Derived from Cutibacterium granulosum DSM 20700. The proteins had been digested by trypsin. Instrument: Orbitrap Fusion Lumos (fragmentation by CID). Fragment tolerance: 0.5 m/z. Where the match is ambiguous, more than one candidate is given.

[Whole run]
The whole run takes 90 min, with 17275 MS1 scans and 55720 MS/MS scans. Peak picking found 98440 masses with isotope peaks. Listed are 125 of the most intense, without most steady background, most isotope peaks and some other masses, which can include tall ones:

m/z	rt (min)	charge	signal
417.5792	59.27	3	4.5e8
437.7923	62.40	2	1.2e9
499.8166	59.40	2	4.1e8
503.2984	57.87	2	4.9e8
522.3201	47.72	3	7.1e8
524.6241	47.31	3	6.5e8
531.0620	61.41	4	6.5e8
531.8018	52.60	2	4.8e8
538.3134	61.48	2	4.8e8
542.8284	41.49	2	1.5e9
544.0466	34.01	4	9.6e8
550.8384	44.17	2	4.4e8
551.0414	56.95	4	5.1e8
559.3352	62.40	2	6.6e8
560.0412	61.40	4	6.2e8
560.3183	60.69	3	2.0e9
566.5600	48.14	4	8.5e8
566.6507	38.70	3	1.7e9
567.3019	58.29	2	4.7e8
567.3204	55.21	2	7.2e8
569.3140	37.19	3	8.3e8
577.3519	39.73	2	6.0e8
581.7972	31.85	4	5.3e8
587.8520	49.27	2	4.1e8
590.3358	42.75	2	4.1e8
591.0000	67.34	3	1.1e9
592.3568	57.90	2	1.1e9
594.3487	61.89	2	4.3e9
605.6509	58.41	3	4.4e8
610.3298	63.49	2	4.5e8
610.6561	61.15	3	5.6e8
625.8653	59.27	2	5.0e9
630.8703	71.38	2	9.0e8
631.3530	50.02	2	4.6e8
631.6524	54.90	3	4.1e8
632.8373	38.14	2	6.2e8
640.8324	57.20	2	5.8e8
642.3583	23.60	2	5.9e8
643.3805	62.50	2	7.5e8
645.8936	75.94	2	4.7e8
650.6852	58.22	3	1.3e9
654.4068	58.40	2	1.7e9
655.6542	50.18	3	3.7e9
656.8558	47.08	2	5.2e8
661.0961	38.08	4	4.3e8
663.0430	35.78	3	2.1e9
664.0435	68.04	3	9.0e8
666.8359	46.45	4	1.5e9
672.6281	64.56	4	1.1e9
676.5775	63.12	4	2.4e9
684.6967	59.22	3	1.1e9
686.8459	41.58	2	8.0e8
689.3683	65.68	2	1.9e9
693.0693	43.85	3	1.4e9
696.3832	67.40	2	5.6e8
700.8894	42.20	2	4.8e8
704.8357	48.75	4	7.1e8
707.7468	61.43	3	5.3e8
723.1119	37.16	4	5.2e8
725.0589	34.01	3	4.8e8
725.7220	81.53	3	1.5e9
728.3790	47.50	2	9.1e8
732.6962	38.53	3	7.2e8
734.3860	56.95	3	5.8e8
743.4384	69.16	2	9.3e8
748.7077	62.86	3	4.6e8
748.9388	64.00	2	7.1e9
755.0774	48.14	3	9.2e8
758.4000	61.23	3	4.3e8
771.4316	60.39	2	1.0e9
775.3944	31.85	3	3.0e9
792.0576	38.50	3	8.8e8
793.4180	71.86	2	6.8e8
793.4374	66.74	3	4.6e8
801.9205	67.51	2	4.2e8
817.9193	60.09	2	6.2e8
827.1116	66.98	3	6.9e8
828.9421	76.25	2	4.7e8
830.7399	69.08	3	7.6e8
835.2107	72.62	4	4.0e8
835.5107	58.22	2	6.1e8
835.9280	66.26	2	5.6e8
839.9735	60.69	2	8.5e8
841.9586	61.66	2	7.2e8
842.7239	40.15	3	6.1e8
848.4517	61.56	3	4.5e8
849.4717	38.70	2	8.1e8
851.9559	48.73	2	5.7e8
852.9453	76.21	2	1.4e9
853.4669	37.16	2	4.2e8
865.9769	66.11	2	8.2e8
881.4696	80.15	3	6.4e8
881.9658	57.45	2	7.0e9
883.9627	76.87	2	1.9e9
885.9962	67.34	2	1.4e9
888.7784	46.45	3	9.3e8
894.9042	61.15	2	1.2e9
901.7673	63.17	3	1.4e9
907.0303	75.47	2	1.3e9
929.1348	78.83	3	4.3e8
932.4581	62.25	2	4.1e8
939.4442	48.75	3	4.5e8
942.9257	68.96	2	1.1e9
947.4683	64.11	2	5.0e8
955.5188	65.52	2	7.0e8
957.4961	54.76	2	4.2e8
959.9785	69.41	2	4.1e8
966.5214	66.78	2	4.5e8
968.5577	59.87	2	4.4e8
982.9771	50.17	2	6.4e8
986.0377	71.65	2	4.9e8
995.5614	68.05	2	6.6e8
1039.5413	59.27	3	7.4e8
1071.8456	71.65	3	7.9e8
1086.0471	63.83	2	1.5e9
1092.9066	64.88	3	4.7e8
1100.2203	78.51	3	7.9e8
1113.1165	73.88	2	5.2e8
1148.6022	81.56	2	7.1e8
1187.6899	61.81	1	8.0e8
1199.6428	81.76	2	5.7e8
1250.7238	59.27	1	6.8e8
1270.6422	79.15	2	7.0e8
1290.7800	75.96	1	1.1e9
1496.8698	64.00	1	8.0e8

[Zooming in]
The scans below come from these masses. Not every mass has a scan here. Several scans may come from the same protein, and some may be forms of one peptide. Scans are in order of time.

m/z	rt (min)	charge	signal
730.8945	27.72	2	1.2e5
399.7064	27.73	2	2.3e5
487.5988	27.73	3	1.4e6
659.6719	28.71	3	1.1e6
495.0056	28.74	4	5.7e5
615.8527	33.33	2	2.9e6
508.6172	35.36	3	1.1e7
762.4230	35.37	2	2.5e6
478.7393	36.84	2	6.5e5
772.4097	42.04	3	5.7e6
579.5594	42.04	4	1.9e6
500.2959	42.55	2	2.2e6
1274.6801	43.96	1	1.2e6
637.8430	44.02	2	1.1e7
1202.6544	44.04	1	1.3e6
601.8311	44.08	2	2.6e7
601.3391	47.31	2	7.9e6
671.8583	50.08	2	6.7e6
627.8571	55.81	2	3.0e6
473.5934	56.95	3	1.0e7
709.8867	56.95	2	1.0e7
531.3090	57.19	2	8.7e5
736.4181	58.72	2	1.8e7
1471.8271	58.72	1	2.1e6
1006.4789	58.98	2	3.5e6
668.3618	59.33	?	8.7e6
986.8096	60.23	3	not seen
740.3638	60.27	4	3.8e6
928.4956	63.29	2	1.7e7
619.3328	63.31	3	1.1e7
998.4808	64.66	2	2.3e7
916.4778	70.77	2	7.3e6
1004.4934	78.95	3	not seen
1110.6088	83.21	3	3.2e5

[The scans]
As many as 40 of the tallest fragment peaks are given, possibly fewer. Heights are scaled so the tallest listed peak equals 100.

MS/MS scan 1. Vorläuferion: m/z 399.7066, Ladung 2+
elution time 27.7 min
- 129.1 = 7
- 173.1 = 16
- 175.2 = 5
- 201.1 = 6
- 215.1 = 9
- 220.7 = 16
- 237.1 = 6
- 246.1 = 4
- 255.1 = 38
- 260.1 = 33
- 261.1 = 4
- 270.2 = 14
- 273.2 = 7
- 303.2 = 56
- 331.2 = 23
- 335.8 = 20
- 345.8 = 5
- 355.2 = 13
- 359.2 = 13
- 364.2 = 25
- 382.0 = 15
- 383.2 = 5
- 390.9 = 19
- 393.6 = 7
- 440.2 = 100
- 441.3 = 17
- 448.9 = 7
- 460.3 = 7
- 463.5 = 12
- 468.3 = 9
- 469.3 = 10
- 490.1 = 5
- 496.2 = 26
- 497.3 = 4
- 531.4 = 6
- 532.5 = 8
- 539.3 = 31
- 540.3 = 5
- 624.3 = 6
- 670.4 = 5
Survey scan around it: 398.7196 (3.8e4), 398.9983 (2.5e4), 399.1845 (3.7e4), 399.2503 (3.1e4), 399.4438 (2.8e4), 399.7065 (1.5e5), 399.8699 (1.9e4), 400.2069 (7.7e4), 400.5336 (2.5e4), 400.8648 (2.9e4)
Ions assigned: 175.2 = y1 | 246.1 = y2 | 303.2 = y3 | 440.2 = y4 | 220.7 = y4++ | 539.3 = y5 | 270.2 = y5++ | 670.4 = y6 | 335.8 = y6++ | 364.2 = y7++ | 129.1 = b2 | 260.1 = b3 | 359.2 = b4 | 496.2 = b5 | 624.3 = b7 | 331.2 = a4 | 390.9 = p-H2O++ | 441.3 = y4 isotope | 497.3 = b5 isotope | 540.3 = y5 isotope
Best hit: AGMVHGAR
Confidence: firm
From: Phosphoglycerate mutase family protein (H641_06675, U1FAP3)

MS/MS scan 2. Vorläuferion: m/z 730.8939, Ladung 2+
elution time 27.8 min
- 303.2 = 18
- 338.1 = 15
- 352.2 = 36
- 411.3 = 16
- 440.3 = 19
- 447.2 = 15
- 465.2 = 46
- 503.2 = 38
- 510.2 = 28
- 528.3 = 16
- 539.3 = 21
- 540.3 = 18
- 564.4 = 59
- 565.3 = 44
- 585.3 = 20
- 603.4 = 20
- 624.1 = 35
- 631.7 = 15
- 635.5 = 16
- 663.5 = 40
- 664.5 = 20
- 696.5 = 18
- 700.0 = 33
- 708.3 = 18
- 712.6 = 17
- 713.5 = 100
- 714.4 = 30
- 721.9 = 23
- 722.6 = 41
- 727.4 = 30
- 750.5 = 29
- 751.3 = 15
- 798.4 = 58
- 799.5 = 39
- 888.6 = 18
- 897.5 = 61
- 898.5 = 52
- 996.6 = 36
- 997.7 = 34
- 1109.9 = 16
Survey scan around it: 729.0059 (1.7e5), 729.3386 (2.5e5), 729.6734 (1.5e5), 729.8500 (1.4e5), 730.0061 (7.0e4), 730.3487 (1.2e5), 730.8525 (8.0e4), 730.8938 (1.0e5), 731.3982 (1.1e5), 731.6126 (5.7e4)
Relative to scan 1, the neutral mass is about 662.37 Da heavier. The two peak together, so the shorter may have broken off the longer in the ion source. The peaks in common include that scan's y3, y4 and y5.
Ions assigned: 303.2 = y3 | 440.3 = y4 | 539.3 = y5 | 727.4 = y7 | 798.4 = y8 | 897.5 = y9 | 996.6 = y10 | 624.1 = y12++ | 352.2 = b3 | 465.2 = b4 | 564.4 = b5 | 663.5 = b6 | 447.2 = b4-H2O | 635.5 = a6 | 721.9 = p-H2O++ | 664.5 = b6 isotope | 799.5 = y8 isotope
Best hit: VDHLVVAGMVHGAR
Confidence: firm
From: Phosphoglycerate mutase family protein (H641_06675, U1FAP3)

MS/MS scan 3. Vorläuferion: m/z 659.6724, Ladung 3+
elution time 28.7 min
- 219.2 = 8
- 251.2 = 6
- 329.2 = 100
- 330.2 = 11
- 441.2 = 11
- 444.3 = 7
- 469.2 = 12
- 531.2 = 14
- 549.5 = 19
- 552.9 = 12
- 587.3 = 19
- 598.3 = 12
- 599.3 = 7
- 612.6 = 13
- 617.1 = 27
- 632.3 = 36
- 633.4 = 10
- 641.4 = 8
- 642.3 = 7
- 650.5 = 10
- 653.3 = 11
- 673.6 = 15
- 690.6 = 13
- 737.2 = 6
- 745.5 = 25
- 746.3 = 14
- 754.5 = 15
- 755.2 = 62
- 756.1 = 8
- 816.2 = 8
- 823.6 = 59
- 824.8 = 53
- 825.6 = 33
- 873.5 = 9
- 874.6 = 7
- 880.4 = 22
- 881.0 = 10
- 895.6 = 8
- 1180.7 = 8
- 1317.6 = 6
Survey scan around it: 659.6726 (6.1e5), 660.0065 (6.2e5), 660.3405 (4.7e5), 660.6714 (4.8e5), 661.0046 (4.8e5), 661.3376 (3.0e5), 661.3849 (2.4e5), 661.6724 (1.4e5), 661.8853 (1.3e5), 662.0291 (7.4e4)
Ions assigned: 329.2 = y3 | 444.3 = y4 | 531.2 = y5 | 632.3 = y6 | 745.5 = y7 | 873.5 = y8 | 612.6 = y12++ | 690.6 = y13++ | 755.2 = y14++ | 823.6 = y15++ | 549.5 = y15+++ | 587.3 = y16+++ | 219.2 = b2 | 469.2 = b4 | 598.3 = b5 | 754.5 = b6 | 552.9 = b10++ | 617.1 = b11++ | 673.6 = b12++ | 816.2 = b15-H2O++ | 441.2 = a4 | 880.4 = y16++ or a8 | 633.4 = y6 isotope | 746.3 = y7 isotope
Best hit: SMLHERPGPVQITSDGPR
Confidence: firm
From: a variant or close relative of Phosphoglycerate mutase family protein (H641_06675, U1FAP3)

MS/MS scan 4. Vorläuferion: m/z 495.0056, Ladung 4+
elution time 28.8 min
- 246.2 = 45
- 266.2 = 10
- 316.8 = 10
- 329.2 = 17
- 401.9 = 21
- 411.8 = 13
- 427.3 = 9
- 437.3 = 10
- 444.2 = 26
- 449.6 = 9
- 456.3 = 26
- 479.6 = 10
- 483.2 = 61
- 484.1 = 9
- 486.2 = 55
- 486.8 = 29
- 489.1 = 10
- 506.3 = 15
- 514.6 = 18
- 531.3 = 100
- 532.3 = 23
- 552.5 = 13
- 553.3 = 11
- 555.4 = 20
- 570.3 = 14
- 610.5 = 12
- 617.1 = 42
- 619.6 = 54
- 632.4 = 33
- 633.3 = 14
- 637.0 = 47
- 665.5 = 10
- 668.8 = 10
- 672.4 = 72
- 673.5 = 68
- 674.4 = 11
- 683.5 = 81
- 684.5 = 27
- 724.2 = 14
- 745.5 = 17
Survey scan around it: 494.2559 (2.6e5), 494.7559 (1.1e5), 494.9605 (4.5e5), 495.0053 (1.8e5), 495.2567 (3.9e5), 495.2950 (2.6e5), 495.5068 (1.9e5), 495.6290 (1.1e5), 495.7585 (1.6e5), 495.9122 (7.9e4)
Same neutral mass as scan 3, in a different charge state and at about the same time. Recurring here: that scan's b11++, y3, y4, y5, y6 and y7.
Ions assigned: 329.2 = y3 | 444.2 = y4 | 531.3 = y5 | 266.2 = y5++ | 632.4 = y6 | 316.8 = y6++ | 745.5 = y7 | 437.3 = y8++ | 486.8 = y9++ | 617.1 = b11++ | 724.2 = b13++ | 483.2 = b13+++ | 570.3 = a5 | 532.3 = y5 isotope | 633.3 = y6 isotope
Best hit: SMLHERPGPVQITSDGPR
Confidence: good
From: a variant or close relative of Phosphoglycerate mutase family protein (H641_06675, U1FAP3)

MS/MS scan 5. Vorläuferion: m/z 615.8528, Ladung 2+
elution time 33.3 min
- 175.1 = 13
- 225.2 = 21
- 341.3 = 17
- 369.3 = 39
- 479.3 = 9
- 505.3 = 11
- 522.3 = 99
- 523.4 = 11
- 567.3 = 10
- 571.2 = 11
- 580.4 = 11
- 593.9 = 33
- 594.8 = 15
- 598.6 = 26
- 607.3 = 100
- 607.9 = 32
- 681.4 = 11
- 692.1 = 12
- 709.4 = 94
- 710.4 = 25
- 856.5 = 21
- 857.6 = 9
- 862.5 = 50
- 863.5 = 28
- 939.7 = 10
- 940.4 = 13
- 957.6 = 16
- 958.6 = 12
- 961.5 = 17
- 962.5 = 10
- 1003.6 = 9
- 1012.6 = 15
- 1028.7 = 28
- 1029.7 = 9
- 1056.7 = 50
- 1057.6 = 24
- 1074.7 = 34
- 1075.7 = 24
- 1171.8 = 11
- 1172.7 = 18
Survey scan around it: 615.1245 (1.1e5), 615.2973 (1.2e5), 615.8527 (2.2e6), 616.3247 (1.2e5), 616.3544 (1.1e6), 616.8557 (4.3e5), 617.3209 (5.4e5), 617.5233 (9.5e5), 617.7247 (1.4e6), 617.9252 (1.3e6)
Ions assigned: 175.1 = y1 | 522.3 = y4 | 862.5 = y7 | 961.5 = y8 | 1074.7 = y9 | 369.3 = b3 | 580.4 = b5 | 709.4 = b6 | 856.5 = b7 | 957.6 = b8 | 479.3 = b8++ | 1056.7 = b9 | 505.3 = y4-NH3 | 940.4 = b8-NH3 | 341.3 = a3 | 607.3 = p-H2O++ | 523.4 = y4 isotope | 710.4 = b6 isotope | 857.6 = b7 isotope | 863.5 = y7 isotope | 958.6 = b8 isotope | 962.5 = y8 isotope | 1075.7 = y9 isotope
Best hit: RLVPNEFTVR
Confidence: firm
From: FHA domain-containing protein (H641_03992, U1GJU4)

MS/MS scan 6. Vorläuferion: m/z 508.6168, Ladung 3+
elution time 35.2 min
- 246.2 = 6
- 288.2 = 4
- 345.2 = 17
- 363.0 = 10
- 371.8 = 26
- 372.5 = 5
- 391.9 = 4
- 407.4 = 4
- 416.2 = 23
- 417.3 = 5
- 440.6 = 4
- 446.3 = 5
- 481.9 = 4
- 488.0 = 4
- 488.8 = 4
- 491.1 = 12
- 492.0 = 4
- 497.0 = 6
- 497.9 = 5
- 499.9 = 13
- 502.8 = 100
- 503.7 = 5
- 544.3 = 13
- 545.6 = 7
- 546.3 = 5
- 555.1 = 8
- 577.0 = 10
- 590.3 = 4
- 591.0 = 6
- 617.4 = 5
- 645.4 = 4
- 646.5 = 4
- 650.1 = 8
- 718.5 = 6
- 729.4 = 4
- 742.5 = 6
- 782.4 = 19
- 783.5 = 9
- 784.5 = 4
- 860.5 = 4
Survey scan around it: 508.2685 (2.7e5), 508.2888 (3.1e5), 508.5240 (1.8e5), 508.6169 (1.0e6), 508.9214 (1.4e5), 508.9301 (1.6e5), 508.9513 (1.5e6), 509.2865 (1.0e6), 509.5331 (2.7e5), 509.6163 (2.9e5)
Ions assigned: 246.2 = y2 | 345.2 = y3 | 416.2 = y4 | 544.3 = y5 | 645.4 = y6 | 742.5 = y7 | 371.8 = y7++ | 407.4 = y8++ | 782.4 = b7 | 391.9 = b7++ | 491.1 = b9++ | 590.3 = b11++ | 363.0 = y7-H2O++ | 502.8 = p-H2O+++ | 417.3 = y4 isotope | 783.5 = b7 isotope
Best hit: LPYHLSAPTQAVAR
Confidence: firm
From: Histidinol-phosphate aminotransferase (hisC, U1F2A1)

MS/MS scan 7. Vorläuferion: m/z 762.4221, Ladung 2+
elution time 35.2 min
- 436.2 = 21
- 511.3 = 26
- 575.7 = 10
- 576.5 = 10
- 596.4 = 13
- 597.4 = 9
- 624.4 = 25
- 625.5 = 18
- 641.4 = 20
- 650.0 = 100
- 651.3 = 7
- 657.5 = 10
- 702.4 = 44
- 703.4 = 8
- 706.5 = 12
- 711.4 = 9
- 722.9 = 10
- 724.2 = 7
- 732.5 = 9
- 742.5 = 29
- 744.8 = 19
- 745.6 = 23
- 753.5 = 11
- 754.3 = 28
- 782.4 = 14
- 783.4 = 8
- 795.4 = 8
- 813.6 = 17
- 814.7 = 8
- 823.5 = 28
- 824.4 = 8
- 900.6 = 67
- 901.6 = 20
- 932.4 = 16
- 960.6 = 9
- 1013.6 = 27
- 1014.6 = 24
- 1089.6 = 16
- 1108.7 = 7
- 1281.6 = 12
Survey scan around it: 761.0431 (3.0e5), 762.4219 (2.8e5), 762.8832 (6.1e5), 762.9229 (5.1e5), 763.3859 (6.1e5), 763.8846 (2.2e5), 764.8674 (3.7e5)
Ions assigned: 742.5 = y7 | 813.6 = y8 | 900.6 = y9 | 1013.6 = y10 | 657.5 = y12++ | 511.3 = b4 | 624.4 = b5 | 711.4 = b6 | 782.4 = b7 | 1108.7 = b10 | 795.4 = y8-H2O | 596.4 = a5 | 753.5 = p-H2O++ | 783.4 = b7 isotope | 814.7 = y8 isotope | 901.6 = y9 isotope
Best hit: LPYHLSAPTQAVAR
Confidence: firm
From: Histidinol-phosphate aminotransferase (hisC, U1F2A1)

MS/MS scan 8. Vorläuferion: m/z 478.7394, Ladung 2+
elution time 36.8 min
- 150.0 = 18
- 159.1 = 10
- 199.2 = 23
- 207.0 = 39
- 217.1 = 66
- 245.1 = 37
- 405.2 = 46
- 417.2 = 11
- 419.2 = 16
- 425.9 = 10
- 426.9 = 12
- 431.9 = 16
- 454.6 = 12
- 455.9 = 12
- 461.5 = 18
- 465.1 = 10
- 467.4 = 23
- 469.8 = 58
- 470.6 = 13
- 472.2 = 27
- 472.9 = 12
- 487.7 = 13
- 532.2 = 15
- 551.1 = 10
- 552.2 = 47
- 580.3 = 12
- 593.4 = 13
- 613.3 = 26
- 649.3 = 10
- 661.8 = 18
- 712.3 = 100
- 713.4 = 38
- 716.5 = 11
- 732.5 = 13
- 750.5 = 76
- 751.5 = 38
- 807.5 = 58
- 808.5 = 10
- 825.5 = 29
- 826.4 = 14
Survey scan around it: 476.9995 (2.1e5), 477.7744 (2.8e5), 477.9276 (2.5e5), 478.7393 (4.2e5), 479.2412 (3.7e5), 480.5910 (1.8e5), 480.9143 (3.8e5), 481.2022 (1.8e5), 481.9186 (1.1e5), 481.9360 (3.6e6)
Ions assigned: 150.0 = y1 | 207.0 = y2 | 405.2 = y4 | 613.3 = y6 | 712.3 = y7 | 825.5 = y8 | 245.1 = b2 | 552.2 = b5 | 649.3 = b6 | 750.5 = b7 | 807.5 = b8 | 732.5 = b7-H2O | 217.1 = a2 | 469.8 = p-H2O++ | 713.4 = y7 isotope | 751.5 = b7 isotope | 808.5 = b8 isotope | 826.4 = y8 isotope
Best hit: MLVHAPTGM
Confidence: firm
From: FHA domain-containing protein (H641_03992, U1GJU4)

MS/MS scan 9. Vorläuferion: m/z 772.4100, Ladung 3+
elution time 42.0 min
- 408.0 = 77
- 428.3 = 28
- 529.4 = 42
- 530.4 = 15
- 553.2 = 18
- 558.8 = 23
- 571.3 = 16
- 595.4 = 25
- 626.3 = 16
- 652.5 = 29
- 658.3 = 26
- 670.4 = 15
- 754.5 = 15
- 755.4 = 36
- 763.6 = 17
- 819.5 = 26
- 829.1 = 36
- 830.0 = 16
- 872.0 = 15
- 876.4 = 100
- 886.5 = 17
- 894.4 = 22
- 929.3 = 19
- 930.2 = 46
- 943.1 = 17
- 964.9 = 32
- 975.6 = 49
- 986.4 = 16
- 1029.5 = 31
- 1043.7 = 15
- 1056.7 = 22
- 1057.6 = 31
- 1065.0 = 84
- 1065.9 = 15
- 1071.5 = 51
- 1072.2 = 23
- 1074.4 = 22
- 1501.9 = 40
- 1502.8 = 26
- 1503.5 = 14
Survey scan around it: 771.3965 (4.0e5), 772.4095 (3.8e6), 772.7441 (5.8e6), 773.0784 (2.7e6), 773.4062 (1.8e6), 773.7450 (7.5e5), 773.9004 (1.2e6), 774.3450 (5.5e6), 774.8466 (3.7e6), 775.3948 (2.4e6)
Ions assigned: 529.4 = y5 | 658.3 = y6 | 408.0 = y7++ | 595.4 = y10++ | 558.8 = y14+++ | 1501.9 = b14 | 894.4 = b16++ | 986.4 = b18++ | 1071.5 = b20++ | 530.4 = y5 isotope | 1502.8 = b14 isotope
Best hit: AVAEAAETLNRYPDREALGLR
Confidence: good
From: Histidinol-phosphate aminotransferase (hisC, U1F2A1)

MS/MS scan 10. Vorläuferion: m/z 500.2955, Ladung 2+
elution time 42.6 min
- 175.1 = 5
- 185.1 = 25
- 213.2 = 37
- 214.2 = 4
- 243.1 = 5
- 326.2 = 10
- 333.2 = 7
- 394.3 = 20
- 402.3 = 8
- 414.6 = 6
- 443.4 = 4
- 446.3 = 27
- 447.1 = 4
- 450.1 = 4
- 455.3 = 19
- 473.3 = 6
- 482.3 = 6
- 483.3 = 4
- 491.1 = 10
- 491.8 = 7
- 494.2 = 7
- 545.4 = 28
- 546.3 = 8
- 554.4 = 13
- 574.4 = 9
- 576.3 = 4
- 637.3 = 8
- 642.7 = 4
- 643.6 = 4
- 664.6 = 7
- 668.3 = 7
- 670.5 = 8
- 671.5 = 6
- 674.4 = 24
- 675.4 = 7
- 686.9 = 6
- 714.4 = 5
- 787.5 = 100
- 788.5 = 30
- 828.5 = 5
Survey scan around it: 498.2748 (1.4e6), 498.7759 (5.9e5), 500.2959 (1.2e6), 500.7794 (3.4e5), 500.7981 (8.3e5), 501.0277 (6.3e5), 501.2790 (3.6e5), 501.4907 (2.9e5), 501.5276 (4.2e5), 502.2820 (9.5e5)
Ions assigned: 175.1 = y1 | 446.3 = y4 | 545.4 = y5 | 674.4 = y6 | 787.5 = y7 | 394.3 = y7++ | 213.2 = b2 | 326.2 = b3 | 455.3 = b4 | 554.4 = b5 | 185.1 = a2 | 447.1 = y4 isotope | 546.3 = y5 isotope | 675.4 = y6 isotope | 788.5 = y7 isotope
Best hit: LVLEVN(+0.98)GVR
Confidence: fair
From: FHA domain-containing protein (H641_03992, U1GJU4), if the peptide is right

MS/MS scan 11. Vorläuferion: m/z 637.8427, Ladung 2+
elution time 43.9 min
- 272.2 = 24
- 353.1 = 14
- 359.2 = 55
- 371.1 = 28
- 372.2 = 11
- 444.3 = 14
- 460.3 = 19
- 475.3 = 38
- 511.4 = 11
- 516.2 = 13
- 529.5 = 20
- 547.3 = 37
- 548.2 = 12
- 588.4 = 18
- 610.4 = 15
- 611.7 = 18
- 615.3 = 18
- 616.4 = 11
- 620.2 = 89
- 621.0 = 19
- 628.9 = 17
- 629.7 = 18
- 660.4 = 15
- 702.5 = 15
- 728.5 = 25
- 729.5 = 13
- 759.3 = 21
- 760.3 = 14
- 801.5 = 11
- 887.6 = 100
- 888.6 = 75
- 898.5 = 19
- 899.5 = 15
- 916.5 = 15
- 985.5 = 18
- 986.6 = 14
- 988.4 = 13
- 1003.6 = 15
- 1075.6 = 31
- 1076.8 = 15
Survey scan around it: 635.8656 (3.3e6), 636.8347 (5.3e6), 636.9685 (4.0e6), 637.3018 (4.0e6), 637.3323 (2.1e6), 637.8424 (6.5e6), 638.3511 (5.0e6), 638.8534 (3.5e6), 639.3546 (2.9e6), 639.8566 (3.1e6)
Ions assigned: 272.2 = y2 | 359.2 = y3 | 460.3 = y4 | 547.3 = y5 | 660.4 = y6 | 888.6 = y8 | 516.2 = b5 | 615.3 = b6 | 728.5 = b7 | 916.5 = b9 | 1003.6 = b10 | 898.5 = b9-H2O | 985.5 = b10-H2O | 628.9 = p-H2O++ | 548.2 = y5 isotope | 729.5 = b7 isotope | 986.6 = b10-H2O isotope
Best hit: AAMIEVISTSPR
Confidence: firm
From: Histidinol-phosphate aminotransferase (hisC, U1F2A1)

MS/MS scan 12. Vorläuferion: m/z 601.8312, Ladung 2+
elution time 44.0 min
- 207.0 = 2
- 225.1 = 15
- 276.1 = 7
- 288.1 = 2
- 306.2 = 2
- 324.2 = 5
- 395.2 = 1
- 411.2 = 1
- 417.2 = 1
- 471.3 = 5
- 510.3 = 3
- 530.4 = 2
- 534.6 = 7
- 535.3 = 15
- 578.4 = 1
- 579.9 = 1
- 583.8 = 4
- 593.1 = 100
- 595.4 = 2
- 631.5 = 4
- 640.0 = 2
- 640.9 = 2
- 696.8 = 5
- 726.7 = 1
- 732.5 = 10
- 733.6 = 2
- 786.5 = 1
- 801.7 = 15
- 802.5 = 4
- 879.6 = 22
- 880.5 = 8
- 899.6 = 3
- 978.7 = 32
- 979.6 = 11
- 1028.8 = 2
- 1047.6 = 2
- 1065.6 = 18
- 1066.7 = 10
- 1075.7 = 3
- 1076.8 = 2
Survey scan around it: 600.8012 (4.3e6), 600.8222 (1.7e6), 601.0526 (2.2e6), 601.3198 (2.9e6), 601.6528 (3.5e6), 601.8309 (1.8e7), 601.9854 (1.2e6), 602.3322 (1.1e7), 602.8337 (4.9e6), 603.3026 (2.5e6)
Ions assigned: 530.4 = y4 | 631.5 = y5 | 732.5 = y6 | 879.6 = y7 | 978.7 = y8 | 1065.6 = y9 | 225.1 = b2 | 324.2 = b3 | 471.3 = b4 | 786.5 = b7 | 899.6 = b8 | 1047.6 = y9-H2O | 306.2 = b3-H2O | 593.1 = p-H2O++ | 733.6 = y6 isotope | 880.5 = y7 isotope | 979.6 = y8 isotope | 1066.7 = y9 isotope
Best hit: HSVFTTLLER
Confidence: firm
From: Histidinol-phosphate aminotransferase (hisC, U1F2A1)

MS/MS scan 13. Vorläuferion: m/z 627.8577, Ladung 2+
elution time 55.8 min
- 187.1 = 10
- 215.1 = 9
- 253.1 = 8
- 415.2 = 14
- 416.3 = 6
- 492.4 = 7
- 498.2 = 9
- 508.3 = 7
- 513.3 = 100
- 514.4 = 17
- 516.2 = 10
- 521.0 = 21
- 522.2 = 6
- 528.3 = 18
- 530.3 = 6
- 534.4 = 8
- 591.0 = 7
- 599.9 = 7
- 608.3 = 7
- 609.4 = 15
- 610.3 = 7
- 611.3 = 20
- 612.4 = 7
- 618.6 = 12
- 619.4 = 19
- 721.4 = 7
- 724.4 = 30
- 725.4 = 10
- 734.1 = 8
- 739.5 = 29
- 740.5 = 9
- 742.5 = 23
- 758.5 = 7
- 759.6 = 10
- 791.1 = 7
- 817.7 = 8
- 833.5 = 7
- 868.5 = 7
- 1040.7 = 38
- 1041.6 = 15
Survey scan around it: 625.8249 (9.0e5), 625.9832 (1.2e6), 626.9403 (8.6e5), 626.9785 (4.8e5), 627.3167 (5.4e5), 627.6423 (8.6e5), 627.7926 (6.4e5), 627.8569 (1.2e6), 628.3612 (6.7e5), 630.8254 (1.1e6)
Ions assigned: 416.3 = y3 | 513.3 = y4 | 739.5 = y6 | 868.5 = y7 | 1040.7 = y9 | 521.0 = y9++ | 215.1 = b2 | 516.2 = b5 | 742.5 = b7 | 608.3 = y5-H2O | 609.4 = y5-NH3 | 721.4 = y6-H2O | 498.2 = b5-H2O | 611.3 = b6-H2O | 724.4 = b7-H2O | 187.1 = a2 | 514.4 = y4 isotope | 610.3 = y5-NH3 isotope | 740.5 = y6 isotope | 1041.6 = y9 isotope
Best hit: TLN(+0.98)GEIIPQLR
Confidence: firm
From: FHA domain-containing protein (H641_03992, U1GJU4)

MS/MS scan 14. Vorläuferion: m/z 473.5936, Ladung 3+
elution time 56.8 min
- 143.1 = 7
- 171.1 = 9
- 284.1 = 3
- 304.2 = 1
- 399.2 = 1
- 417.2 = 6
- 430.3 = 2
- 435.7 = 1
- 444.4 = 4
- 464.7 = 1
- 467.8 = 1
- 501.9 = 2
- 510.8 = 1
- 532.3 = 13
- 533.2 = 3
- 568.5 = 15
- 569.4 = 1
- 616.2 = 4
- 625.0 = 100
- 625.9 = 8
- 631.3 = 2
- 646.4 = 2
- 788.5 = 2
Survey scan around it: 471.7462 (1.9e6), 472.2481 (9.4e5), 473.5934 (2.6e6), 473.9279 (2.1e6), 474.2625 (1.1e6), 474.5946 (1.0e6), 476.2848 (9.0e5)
Ions assigned: 304.2 = y2 | 417.2 = y3 | 532.3 = y4 | 631.3 = y5 | 568.5 = y9++ | 625.0 = y10++ | 171.1 = b2 | 284.1 = b3 | 788.5 = b7 | 444.4 = b8++ | 143.1 = a2 | 533.2 = y4 isotope
Best hit: GILDKFNVDLER
Confidence: firm
From: FHA domain-containing protein (H641_03992, U1GJU4)

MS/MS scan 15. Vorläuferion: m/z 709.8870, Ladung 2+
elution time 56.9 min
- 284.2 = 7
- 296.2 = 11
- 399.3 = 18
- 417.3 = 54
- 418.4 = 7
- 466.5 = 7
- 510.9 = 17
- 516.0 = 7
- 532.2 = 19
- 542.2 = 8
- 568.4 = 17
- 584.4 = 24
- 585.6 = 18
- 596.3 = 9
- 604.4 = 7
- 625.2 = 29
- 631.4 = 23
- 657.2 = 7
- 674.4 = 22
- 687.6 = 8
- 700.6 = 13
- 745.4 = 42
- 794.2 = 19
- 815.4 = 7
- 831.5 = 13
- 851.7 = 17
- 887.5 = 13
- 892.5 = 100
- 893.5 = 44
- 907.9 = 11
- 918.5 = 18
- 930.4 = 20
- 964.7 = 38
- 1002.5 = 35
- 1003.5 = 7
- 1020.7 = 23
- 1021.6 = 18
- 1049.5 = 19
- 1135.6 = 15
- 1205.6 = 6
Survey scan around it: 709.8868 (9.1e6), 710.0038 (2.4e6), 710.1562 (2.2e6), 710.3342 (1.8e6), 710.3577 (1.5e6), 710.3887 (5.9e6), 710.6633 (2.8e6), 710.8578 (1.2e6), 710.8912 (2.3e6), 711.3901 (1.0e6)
Same neutral mass as scan 14, at another charge and at about the same time. Recurring here: scan 14's b3, y3, y4, y5, y9++ and y10++.
Ions assigned: 417.3 = y3 | 532.2 = y4 | 631.4 = y5 | 745.4 = y6 | 892.5 = y7 | 1020.7 = y8 | 510.9 = y8++ | 1135.6 = y9 | 568.4 = y9++ | 625.2 = y10++ | 284.2 = b3 | 399.3 = b4 | 674.4 = b6 | 887.5 = b8 | 1002.5 = b9 | 418.4 = y3 isotope | 893.5 = y7 isotope | 1021.6 = y8 isotope
Best hit: GILDKFNVDLER
Confidence: firm
From: FHA domain-containing protein (H641_03992, U1GJU4)

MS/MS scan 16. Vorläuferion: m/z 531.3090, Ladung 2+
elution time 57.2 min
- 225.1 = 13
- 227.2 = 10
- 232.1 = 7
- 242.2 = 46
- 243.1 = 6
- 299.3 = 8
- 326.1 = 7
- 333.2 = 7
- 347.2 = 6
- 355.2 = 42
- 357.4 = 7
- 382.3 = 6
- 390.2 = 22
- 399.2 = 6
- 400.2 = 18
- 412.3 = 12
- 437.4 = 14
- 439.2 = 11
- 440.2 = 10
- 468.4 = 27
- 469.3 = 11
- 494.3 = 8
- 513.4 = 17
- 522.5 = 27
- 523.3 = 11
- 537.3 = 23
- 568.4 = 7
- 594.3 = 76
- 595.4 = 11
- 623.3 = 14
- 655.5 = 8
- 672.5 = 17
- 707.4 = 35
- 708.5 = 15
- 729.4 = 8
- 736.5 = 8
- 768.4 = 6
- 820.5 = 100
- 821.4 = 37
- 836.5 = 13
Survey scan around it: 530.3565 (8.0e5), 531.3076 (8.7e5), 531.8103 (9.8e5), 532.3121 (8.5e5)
Ions assigned: 232.1 = y2 | 333.2 = y3 | 390.2 = y4 | 537.3 = y5 | 594.3 = y6 | 707.4 = y7 | 820.5 = y8 | 242.2 = b2 | 355.2 = b3 | 468.4 = b4 | 672.5 = b6 | 729.4 = b7 | 225.1 = b2-NH3 | 655.5 = b6-NH3 | 522.5 = p-H2O++ | 469.3 = b4 isotope | 595.4 = y6 isotope | 708.5 = y7 isotope | 821.4 = y8 isotope
Best hit: LQLLGFGTGR
Confidence: firm
From: Ferrous iron transport protein A (H641_07045, U1F956)

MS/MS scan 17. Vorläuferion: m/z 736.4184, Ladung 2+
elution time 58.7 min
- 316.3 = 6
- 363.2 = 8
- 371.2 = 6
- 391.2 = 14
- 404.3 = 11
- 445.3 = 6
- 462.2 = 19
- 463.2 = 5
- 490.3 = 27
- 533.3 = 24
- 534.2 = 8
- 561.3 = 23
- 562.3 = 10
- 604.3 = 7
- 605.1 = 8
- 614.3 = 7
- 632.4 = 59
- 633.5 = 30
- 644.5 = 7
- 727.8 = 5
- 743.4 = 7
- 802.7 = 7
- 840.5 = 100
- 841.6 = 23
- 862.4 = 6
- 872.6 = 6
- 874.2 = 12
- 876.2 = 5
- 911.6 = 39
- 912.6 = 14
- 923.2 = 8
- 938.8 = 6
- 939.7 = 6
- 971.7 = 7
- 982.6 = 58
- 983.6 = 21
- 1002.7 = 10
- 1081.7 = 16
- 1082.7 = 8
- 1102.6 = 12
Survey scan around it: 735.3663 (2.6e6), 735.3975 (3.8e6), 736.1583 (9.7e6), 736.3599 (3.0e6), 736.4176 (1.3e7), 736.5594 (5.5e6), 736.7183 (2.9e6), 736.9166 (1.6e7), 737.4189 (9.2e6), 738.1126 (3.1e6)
Ions assigned: 743.4 = y7 | 840.5 = y8 | 911.6 = y9 | 982.6 = y10 | 1081.7 = y11 | 391.2 = b4 | 490.3 = b5 | 561.3 = b6 | 632.4 = b7 | 614.3 = b7-H2O | 533.3 = a6 | 562.3 = b6 isotope | 633.5 = b7 isotope | 841.6 = y8 isotope | 912.6 = y9 isotope | 983.6 = y10 isotope | 1082.7 = y11 isotope
Best hit: VGYAVAAPAVVDALR
Confidence: good
From: Histidinol-phosphate aminotransferase (hisC, U1F2A1)

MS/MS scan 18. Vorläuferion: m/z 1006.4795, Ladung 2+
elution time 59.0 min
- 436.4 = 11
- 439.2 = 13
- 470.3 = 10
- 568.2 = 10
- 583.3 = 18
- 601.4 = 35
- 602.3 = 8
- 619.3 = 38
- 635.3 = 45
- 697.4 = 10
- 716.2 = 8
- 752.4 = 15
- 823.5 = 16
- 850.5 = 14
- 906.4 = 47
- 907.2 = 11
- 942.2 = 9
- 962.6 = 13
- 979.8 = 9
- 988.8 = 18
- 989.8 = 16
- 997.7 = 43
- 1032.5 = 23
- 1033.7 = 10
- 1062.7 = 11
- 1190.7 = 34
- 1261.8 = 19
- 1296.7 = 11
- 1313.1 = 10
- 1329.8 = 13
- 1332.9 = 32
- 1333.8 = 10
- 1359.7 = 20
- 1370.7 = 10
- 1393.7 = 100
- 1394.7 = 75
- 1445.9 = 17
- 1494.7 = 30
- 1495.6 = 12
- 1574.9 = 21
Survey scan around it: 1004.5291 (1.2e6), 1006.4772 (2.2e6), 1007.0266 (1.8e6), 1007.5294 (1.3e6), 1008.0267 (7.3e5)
Ions assigned: 635.3 = y5 | 1032.5 = y8 | 1296.7 = y10 | 1393.7 = y11 | 697.4 = y11++ | 1494.7 = y12 | 906.4 = y15++ | 619.3 = b6 | 601.4 = b6-H2O | 962.6 = b9-H2O | 1359.7 = b12-H2O | 997.7 = p-H2O++ | 602.3 = b6-H2O isotope | 1033.7 = y8 isotope | 1394.7 = y11 isotope | 1495.6 = y12 isotope
Best hit: TVLGFTPTYSM(+15.99)YPEYAR
Confidence: good
From: Histidinol-phosphate aminotransferase (hisC, U1F2A1)

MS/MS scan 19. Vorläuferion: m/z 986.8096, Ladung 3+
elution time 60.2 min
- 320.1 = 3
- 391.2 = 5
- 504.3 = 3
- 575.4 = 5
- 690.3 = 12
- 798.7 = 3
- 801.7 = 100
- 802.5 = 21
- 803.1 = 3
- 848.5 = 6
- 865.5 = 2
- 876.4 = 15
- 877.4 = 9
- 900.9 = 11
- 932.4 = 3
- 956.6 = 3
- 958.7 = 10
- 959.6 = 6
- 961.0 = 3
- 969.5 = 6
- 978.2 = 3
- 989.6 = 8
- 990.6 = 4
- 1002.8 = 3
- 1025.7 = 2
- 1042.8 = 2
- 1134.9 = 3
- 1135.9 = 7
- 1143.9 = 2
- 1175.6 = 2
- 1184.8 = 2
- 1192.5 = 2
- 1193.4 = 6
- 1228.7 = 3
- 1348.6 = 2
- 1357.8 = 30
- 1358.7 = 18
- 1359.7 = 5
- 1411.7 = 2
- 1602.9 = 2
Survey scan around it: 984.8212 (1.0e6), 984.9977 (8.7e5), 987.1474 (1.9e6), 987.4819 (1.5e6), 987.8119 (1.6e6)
Ions assigned: 1348.6 = y11 | 801.7 = y13++ | 1192.5 = y20++ | 320.1 = b3 | 391.2 = b4 | 504.3 = b5 | 575.4 = b6 | 690.3 = b7 | 876.4 = b8 | 989.6 = b9 | 1357.8 = b13 | 848.5 = a8 | 877.4 = b8 isotope | 990.6 = b9 isotope | 1358.7 = b13 isotope
Best hit: (-17.03)-QAHALADWIPGVDPRPTHIYC(+57.02)SPMSR
Confidence: good
From: Phosphoglycerate mutase family protein (H641_06675, U1FAP3)

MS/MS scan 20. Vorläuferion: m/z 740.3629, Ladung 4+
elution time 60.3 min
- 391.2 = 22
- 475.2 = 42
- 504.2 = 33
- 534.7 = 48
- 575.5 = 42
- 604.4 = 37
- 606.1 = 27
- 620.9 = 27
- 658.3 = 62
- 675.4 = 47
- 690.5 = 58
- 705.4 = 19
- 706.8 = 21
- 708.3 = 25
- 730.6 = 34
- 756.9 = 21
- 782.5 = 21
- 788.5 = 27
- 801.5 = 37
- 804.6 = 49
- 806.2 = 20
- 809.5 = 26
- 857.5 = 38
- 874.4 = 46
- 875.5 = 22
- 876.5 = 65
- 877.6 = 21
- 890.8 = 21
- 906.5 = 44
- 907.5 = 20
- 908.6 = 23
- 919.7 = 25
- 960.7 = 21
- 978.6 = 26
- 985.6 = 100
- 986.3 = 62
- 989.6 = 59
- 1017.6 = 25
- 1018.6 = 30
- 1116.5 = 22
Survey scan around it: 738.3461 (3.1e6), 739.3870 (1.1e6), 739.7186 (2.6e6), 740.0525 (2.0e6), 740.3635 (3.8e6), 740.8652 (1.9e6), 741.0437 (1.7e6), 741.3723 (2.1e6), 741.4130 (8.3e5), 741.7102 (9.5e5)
The same neutral mass as scan 19, in a different charge state and at about the same time. The peaks in common include scan 19's b4, b5, b6, b7, b8, b9 and y13++.
Ions assigned: 801.5 = y13++ | 908.6 = y15++ | 985.6 = y17++ | 391.2 = b4 | 504.2 = b5 | 575.5 = b6 | 690.5 = b7 | 876.5 = b8 | 989.6 = b9 | 806.2 = b15++ | 877.6 = b8 isotope
Best hit: (-17.03)-QAHALADWIPGVDPRPTHIYC(+57.02)SPMSR
Confidence: good
From: Phosphoglycerate mutase family protein (H641_06675, U1FAP3)

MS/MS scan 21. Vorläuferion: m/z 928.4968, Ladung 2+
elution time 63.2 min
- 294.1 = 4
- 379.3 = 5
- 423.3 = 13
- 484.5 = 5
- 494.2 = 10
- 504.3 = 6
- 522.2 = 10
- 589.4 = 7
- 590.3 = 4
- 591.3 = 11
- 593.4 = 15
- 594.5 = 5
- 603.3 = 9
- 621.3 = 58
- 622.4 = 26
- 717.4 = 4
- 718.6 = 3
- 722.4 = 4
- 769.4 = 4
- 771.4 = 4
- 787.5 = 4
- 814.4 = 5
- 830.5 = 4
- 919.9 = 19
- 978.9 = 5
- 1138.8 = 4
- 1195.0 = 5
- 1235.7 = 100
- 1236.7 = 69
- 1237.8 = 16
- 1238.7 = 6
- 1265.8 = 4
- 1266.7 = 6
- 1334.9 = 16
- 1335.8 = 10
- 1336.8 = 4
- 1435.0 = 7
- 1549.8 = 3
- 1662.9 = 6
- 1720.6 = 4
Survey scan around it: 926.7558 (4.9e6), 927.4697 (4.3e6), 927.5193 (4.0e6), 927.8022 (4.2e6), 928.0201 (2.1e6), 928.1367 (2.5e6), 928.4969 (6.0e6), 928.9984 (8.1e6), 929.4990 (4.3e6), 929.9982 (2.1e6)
Ions assigned: 379.3 = y3 | 591.3 = y5 | 1138.8 = y10 | 1235.7 = y11 | 1334.9 = y12 | 717.4 = y13++ | 423.3 = b4 | 522.2 = b5 | 621.3 = b6 | 1265.8 = b12 | 504.3 = b5-H2O | 603.3 = b6-H2O | 787.5 = b8-H2O | 494.2 = a5 | 593.4 = a6 | 622.4 = b6 isotope | 1236.7 = y11 isotope | 1335.8 = y12 isotope
Best hit: HGLDVVPSQANFVLFGR
Confidence: good
From: Histidinol-phosphate aminotransferase (hisC, U1F2A1)

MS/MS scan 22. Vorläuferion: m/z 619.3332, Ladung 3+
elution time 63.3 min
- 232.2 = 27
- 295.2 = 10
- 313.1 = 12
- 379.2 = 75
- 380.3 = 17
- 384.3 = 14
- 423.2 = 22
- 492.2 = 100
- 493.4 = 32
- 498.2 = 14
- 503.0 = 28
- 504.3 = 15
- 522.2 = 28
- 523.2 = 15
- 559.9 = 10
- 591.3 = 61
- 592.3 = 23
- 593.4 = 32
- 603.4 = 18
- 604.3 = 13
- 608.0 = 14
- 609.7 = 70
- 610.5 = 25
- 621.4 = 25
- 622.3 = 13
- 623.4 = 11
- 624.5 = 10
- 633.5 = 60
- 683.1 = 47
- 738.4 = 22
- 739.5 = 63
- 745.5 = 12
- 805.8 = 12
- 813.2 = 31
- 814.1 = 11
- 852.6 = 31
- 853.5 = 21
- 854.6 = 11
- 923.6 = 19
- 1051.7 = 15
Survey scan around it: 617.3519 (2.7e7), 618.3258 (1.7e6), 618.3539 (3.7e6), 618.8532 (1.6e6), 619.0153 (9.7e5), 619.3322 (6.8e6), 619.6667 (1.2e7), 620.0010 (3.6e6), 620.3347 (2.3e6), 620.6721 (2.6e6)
Same neutral mass as scan 21, at another charge and at about the same time. Recurring here: that scan's b4, b5, b6, y3 and y5.
Ions assigned: 232.2 = y2 | 379.2 = y3 | 492.2 = y4 | 591.3 = y5 | 738.4 = y6 | 852.6 = y7 | 923.6 = y8 | 1051.7 = y9 | 423.2 = b4 | 522.2 = b5 | 621.4 = b6 | 503.0 = b10++ | 559.9 = b11++ | 633.5 = b12++ | 683.1 = b13++ | 739.5 = b14++ | 813.2 = b15++ | 504.3 = b5-H2O | 603.4 = b6-H2O | 593.4 = a6 | 380.3 = y3 isotope | 493.4 = y4 isotope | 592.3 = y5 isotope | 622.3 = b6 isotope | 853.5 = y7 isotope
Best hit: HGLDVVPSQANFVLFGR
Confidence: firm
From: Histidinol-phosphate aminotransferase (hisC, U1F2A1)

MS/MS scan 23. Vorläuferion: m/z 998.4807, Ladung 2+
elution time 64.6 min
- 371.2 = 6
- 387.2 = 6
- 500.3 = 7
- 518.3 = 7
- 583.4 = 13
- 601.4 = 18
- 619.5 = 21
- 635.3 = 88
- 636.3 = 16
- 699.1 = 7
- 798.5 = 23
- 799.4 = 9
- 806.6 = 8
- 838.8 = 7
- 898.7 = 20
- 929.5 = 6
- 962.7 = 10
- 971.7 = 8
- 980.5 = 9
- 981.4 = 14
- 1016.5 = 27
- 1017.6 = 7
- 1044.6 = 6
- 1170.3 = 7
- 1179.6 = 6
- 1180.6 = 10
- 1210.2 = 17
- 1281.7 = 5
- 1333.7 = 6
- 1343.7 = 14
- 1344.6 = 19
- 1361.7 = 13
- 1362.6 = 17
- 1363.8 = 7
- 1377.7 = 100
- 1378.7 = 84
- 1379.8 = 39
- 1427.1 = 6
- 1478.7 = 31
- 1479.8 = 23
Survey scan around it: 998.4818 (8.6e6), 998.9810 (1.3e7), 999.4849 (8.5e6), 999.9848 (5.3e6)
Against scan 18, this peptide measures about 16.00 Da lighter. Shared peaks include that scan's b6 and y5. Moved by the same mass, divided by the ion's charge: scan 18's y8 to 1016.5, y11 to 1377.7, y12 to 1478.7, y15++ to 898.7.
Ions assigned: 635.3 = y5 | 798.5 = y6 | 929.5 = y7 | 1016.5 = y8 | 1179.6 = y9 | 1377.7 = y11 | 1478.7 = y12 | 898.7 = y15++ | 371.2 = b4 | 518.3 = b5 | 619.5 = b6 | 980.5 = b9 | 1361.7 = b12 | 500.3 = b5-H2O | 601.4 = b6-H2O | 962.7 = b9-H2O | 1180.6 = b11-H2O | 1343.7 = b12-H2O | 1344.6 = b12-NH3 | 1333.7 = a12 | 636.3 = y5 isotope | 799.4 = y6 isotope | 1017.6 = y8 isotope | 1378.7 = y11 isotope | 1479.8 = y12 isotope
Best hit: TVLGFTPTYSMYPEYAR
Confidence: firm
From: Histidinol-phosphate aminotransferase (hisC, U1F2A1)

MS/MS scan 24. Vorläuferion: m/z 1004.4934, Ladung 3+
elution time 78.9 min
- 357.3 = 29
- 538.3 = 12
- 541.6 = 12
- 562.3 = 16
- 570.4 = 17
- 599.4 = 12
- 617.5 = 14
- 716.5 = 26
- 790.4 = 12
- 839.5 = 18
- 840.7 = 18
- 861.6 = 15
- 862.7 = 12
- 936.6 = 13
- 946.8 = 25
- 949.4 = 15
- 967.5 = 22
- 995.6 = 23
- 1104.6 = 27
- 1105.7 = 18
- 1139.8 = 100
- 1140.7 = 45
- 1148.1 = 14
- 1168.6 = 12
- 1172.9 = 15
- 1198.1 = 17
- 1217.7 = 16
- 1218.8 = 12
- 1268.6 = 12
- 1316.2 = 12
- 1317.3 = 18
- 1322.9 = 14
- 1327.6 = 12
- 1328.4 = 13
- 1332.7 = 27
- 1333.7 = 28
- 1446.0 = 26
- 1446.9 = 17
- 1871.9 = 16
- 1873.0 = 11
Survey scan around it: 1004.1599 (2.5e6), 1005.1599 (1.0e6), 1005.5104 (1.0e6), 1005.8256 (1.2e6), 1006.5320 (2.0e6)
Ions assigned: 357.3 = y3 | 541.6 = y5 | 1139.8 = y11 | 570.4 = y11++ | 1148.1 = y21++ | 617.5 = b6 | 716.5 = b7 | 1322.9 = b12 | 1871.9 = b17 | 936.6 = b17++ | 1327.6 = b25++ | 599.4 = b6-H2O | 1140.7 = y11 isotope | 1873.0 = b17 isotope
Best hit: TTAMIVVDEAYQEFSDAPDDSAIALLPK isolated at M+1
Confidence: tentative
From: Histidinol-phosphate aminotransferase (hisC, U1F2A1), if the peptide is right

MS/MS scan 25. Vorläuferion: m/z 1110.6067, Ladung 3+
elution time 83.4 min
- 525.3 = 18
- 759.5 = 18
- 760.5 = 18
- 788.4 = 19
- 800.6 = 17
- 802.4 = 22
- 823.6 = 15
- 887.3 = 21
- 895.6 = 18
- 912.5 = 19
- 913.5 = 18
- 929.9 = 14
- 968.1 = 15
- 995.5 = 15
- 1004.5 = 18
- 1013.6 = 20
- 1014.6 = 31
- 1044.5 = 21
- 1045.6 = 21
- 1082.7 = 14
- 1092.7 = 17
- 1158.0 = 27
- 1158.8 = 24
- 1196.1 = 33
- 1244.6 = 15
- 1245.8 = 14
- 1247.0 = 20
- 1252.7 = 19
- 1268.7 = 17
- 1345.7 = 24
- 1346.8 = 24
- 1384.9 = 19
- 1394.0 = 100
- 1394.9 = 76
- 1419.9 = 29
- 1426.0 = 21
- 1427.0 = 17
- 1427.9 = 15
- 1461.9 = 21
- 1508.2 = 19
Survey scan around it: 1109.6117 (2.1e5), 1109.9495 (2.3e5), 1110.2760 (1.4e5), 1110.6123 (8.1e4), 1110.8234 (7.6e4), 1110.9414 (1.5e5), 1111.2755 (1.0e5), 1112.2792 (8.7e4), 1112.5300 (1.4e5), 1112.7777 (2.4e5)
Ions assigned: no ion series assigned
Best hit: no reliable match

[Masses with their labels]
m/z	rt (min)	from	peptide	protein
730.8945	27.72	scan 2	VDHLVVAGMVHGAR	Phosphoglycerate mutase family protein (U1FAP3)
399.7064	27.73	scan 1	AGMVHGAR	Phosphoglycerate mutase family protein (U1FAP3)
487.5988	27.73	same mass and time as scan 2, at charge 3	VDHLVVAGMVHGAR	Phosphoglycerate mutase family protein (U1FAP3)
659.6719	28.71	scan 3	SMLHERPGPVQITSDGPR	a variant or close relative of Phosphoglycerate mutase family protein (U1FAP3)
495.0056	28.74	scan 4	SMLHERPGPVQITSDGPR	a variant or close relative of Phosphoglycerate mutase family protein (U1FAP3)
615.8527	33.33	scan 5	RLVPNEFTVR	FHA domain-containing protein (U1GJU4)
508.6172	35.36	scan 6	LPYHLSAPTQAVAR	hisC
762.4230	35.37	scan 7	LPYHLSAPTQAVAR	hisC
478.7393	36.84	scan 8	MLVHAPTGM	FHA domain-containing protein (U1GJU4)
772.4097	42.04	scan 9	AVAEAAETLNRYPDREALGLR	hisC
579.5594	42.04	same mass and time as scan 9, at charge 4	AVAEAAETLNRYPDREALGLR	hisC
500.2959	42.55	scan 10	LVLEVN(+0.98)GVR (uncertain)	FHA domain-containing protein (U1GJU4), if the peptide is right
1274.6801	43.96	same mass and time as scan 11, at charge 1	AAMIEVISTSPR	hisC
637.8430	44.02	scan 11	AAMIEVISTSPR	hisC
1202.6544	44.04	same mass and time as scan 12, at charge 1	HSVFTTLLER	hisC
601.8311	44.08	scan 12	HSVFTTLLER	hisC
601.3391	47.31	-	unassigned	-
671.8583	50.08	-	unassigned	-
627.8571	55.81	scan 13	TLN(+0.98)GEIIPQLR	FHA domain-containing protein (U1GJU4)
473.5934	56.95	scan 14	GILDKFNVDLER	FHA domain-containing protein (U1GJU4)
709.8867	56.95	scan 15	GILDKFNVDLER	FHA domain-containing protein (U1GJU4)
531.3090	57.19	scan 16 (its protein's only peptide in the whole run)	LQLLGFGTGR	Ferrous iron transport protein A (U1F956) (rests on one peptide)
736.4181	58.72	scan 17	VGYAVAAPAVVDALR	hisC
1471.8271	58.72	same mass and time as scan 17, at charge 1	VGYAVAAPAVVDALR	hisC
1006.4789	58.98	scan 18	TVLGFTPTYSM(+15.99)YPEYAR	hisC
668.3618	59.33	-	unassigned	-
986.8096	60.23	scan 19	(-17.03)-QAHALADWIPGVDPRPTHIYC(+57.02)SPMSR	Phosphoglycerate mutase family protein (U1FAP3)
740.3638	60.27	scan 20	(-17.03)-QAHALADWIPGVDPRPTHIYC(+57.02)SPMSR	Phosphoglycerate mutase family protein (U1FAP3)
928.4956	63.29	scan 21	HGLDVVPSQANFVLFGR	hisC
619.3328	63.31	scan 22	HGLDVVPSQANFVLFGR	hisC
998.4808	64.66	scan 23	TVLGFTPTYSMYPEYAR	hisC
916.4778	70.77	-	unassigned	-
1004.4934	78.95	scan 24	TTAMIVVDEAYQEFSDAPDDSAIALLPK isolated at M+1 (uncertain)	hisC, if the peptide is right
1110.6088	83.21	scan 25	unassigned	-

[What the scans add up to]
- Scans 1, 2, 3, 4, 19 and 20: 4 peptides of Phosphoglycerate mutase family protein (H641_06675, U1FAP3) or of its close relatives.
- Scans 5, 8, 13, 14 and 15: 4 peptides of FHA domain-containing protein (H641_03992, U1GJU4). These scans cover residues 2-13, 52-61, 76-86 and 220-228 of its 228 residues. Scan 10 may belong here too.
- Scans 6, 7, 9, 11, 12, 17, 18, 21, 22 and 23: 7 peptides of Histidinol-phosphate aminotransferase (hisC, U1F2A1). These scans cover residues 63-83, 122-138, 245-259, 263-276, 306-322, 327-336 and 364-375 of its 410 residues. Scan 24 may belong here too.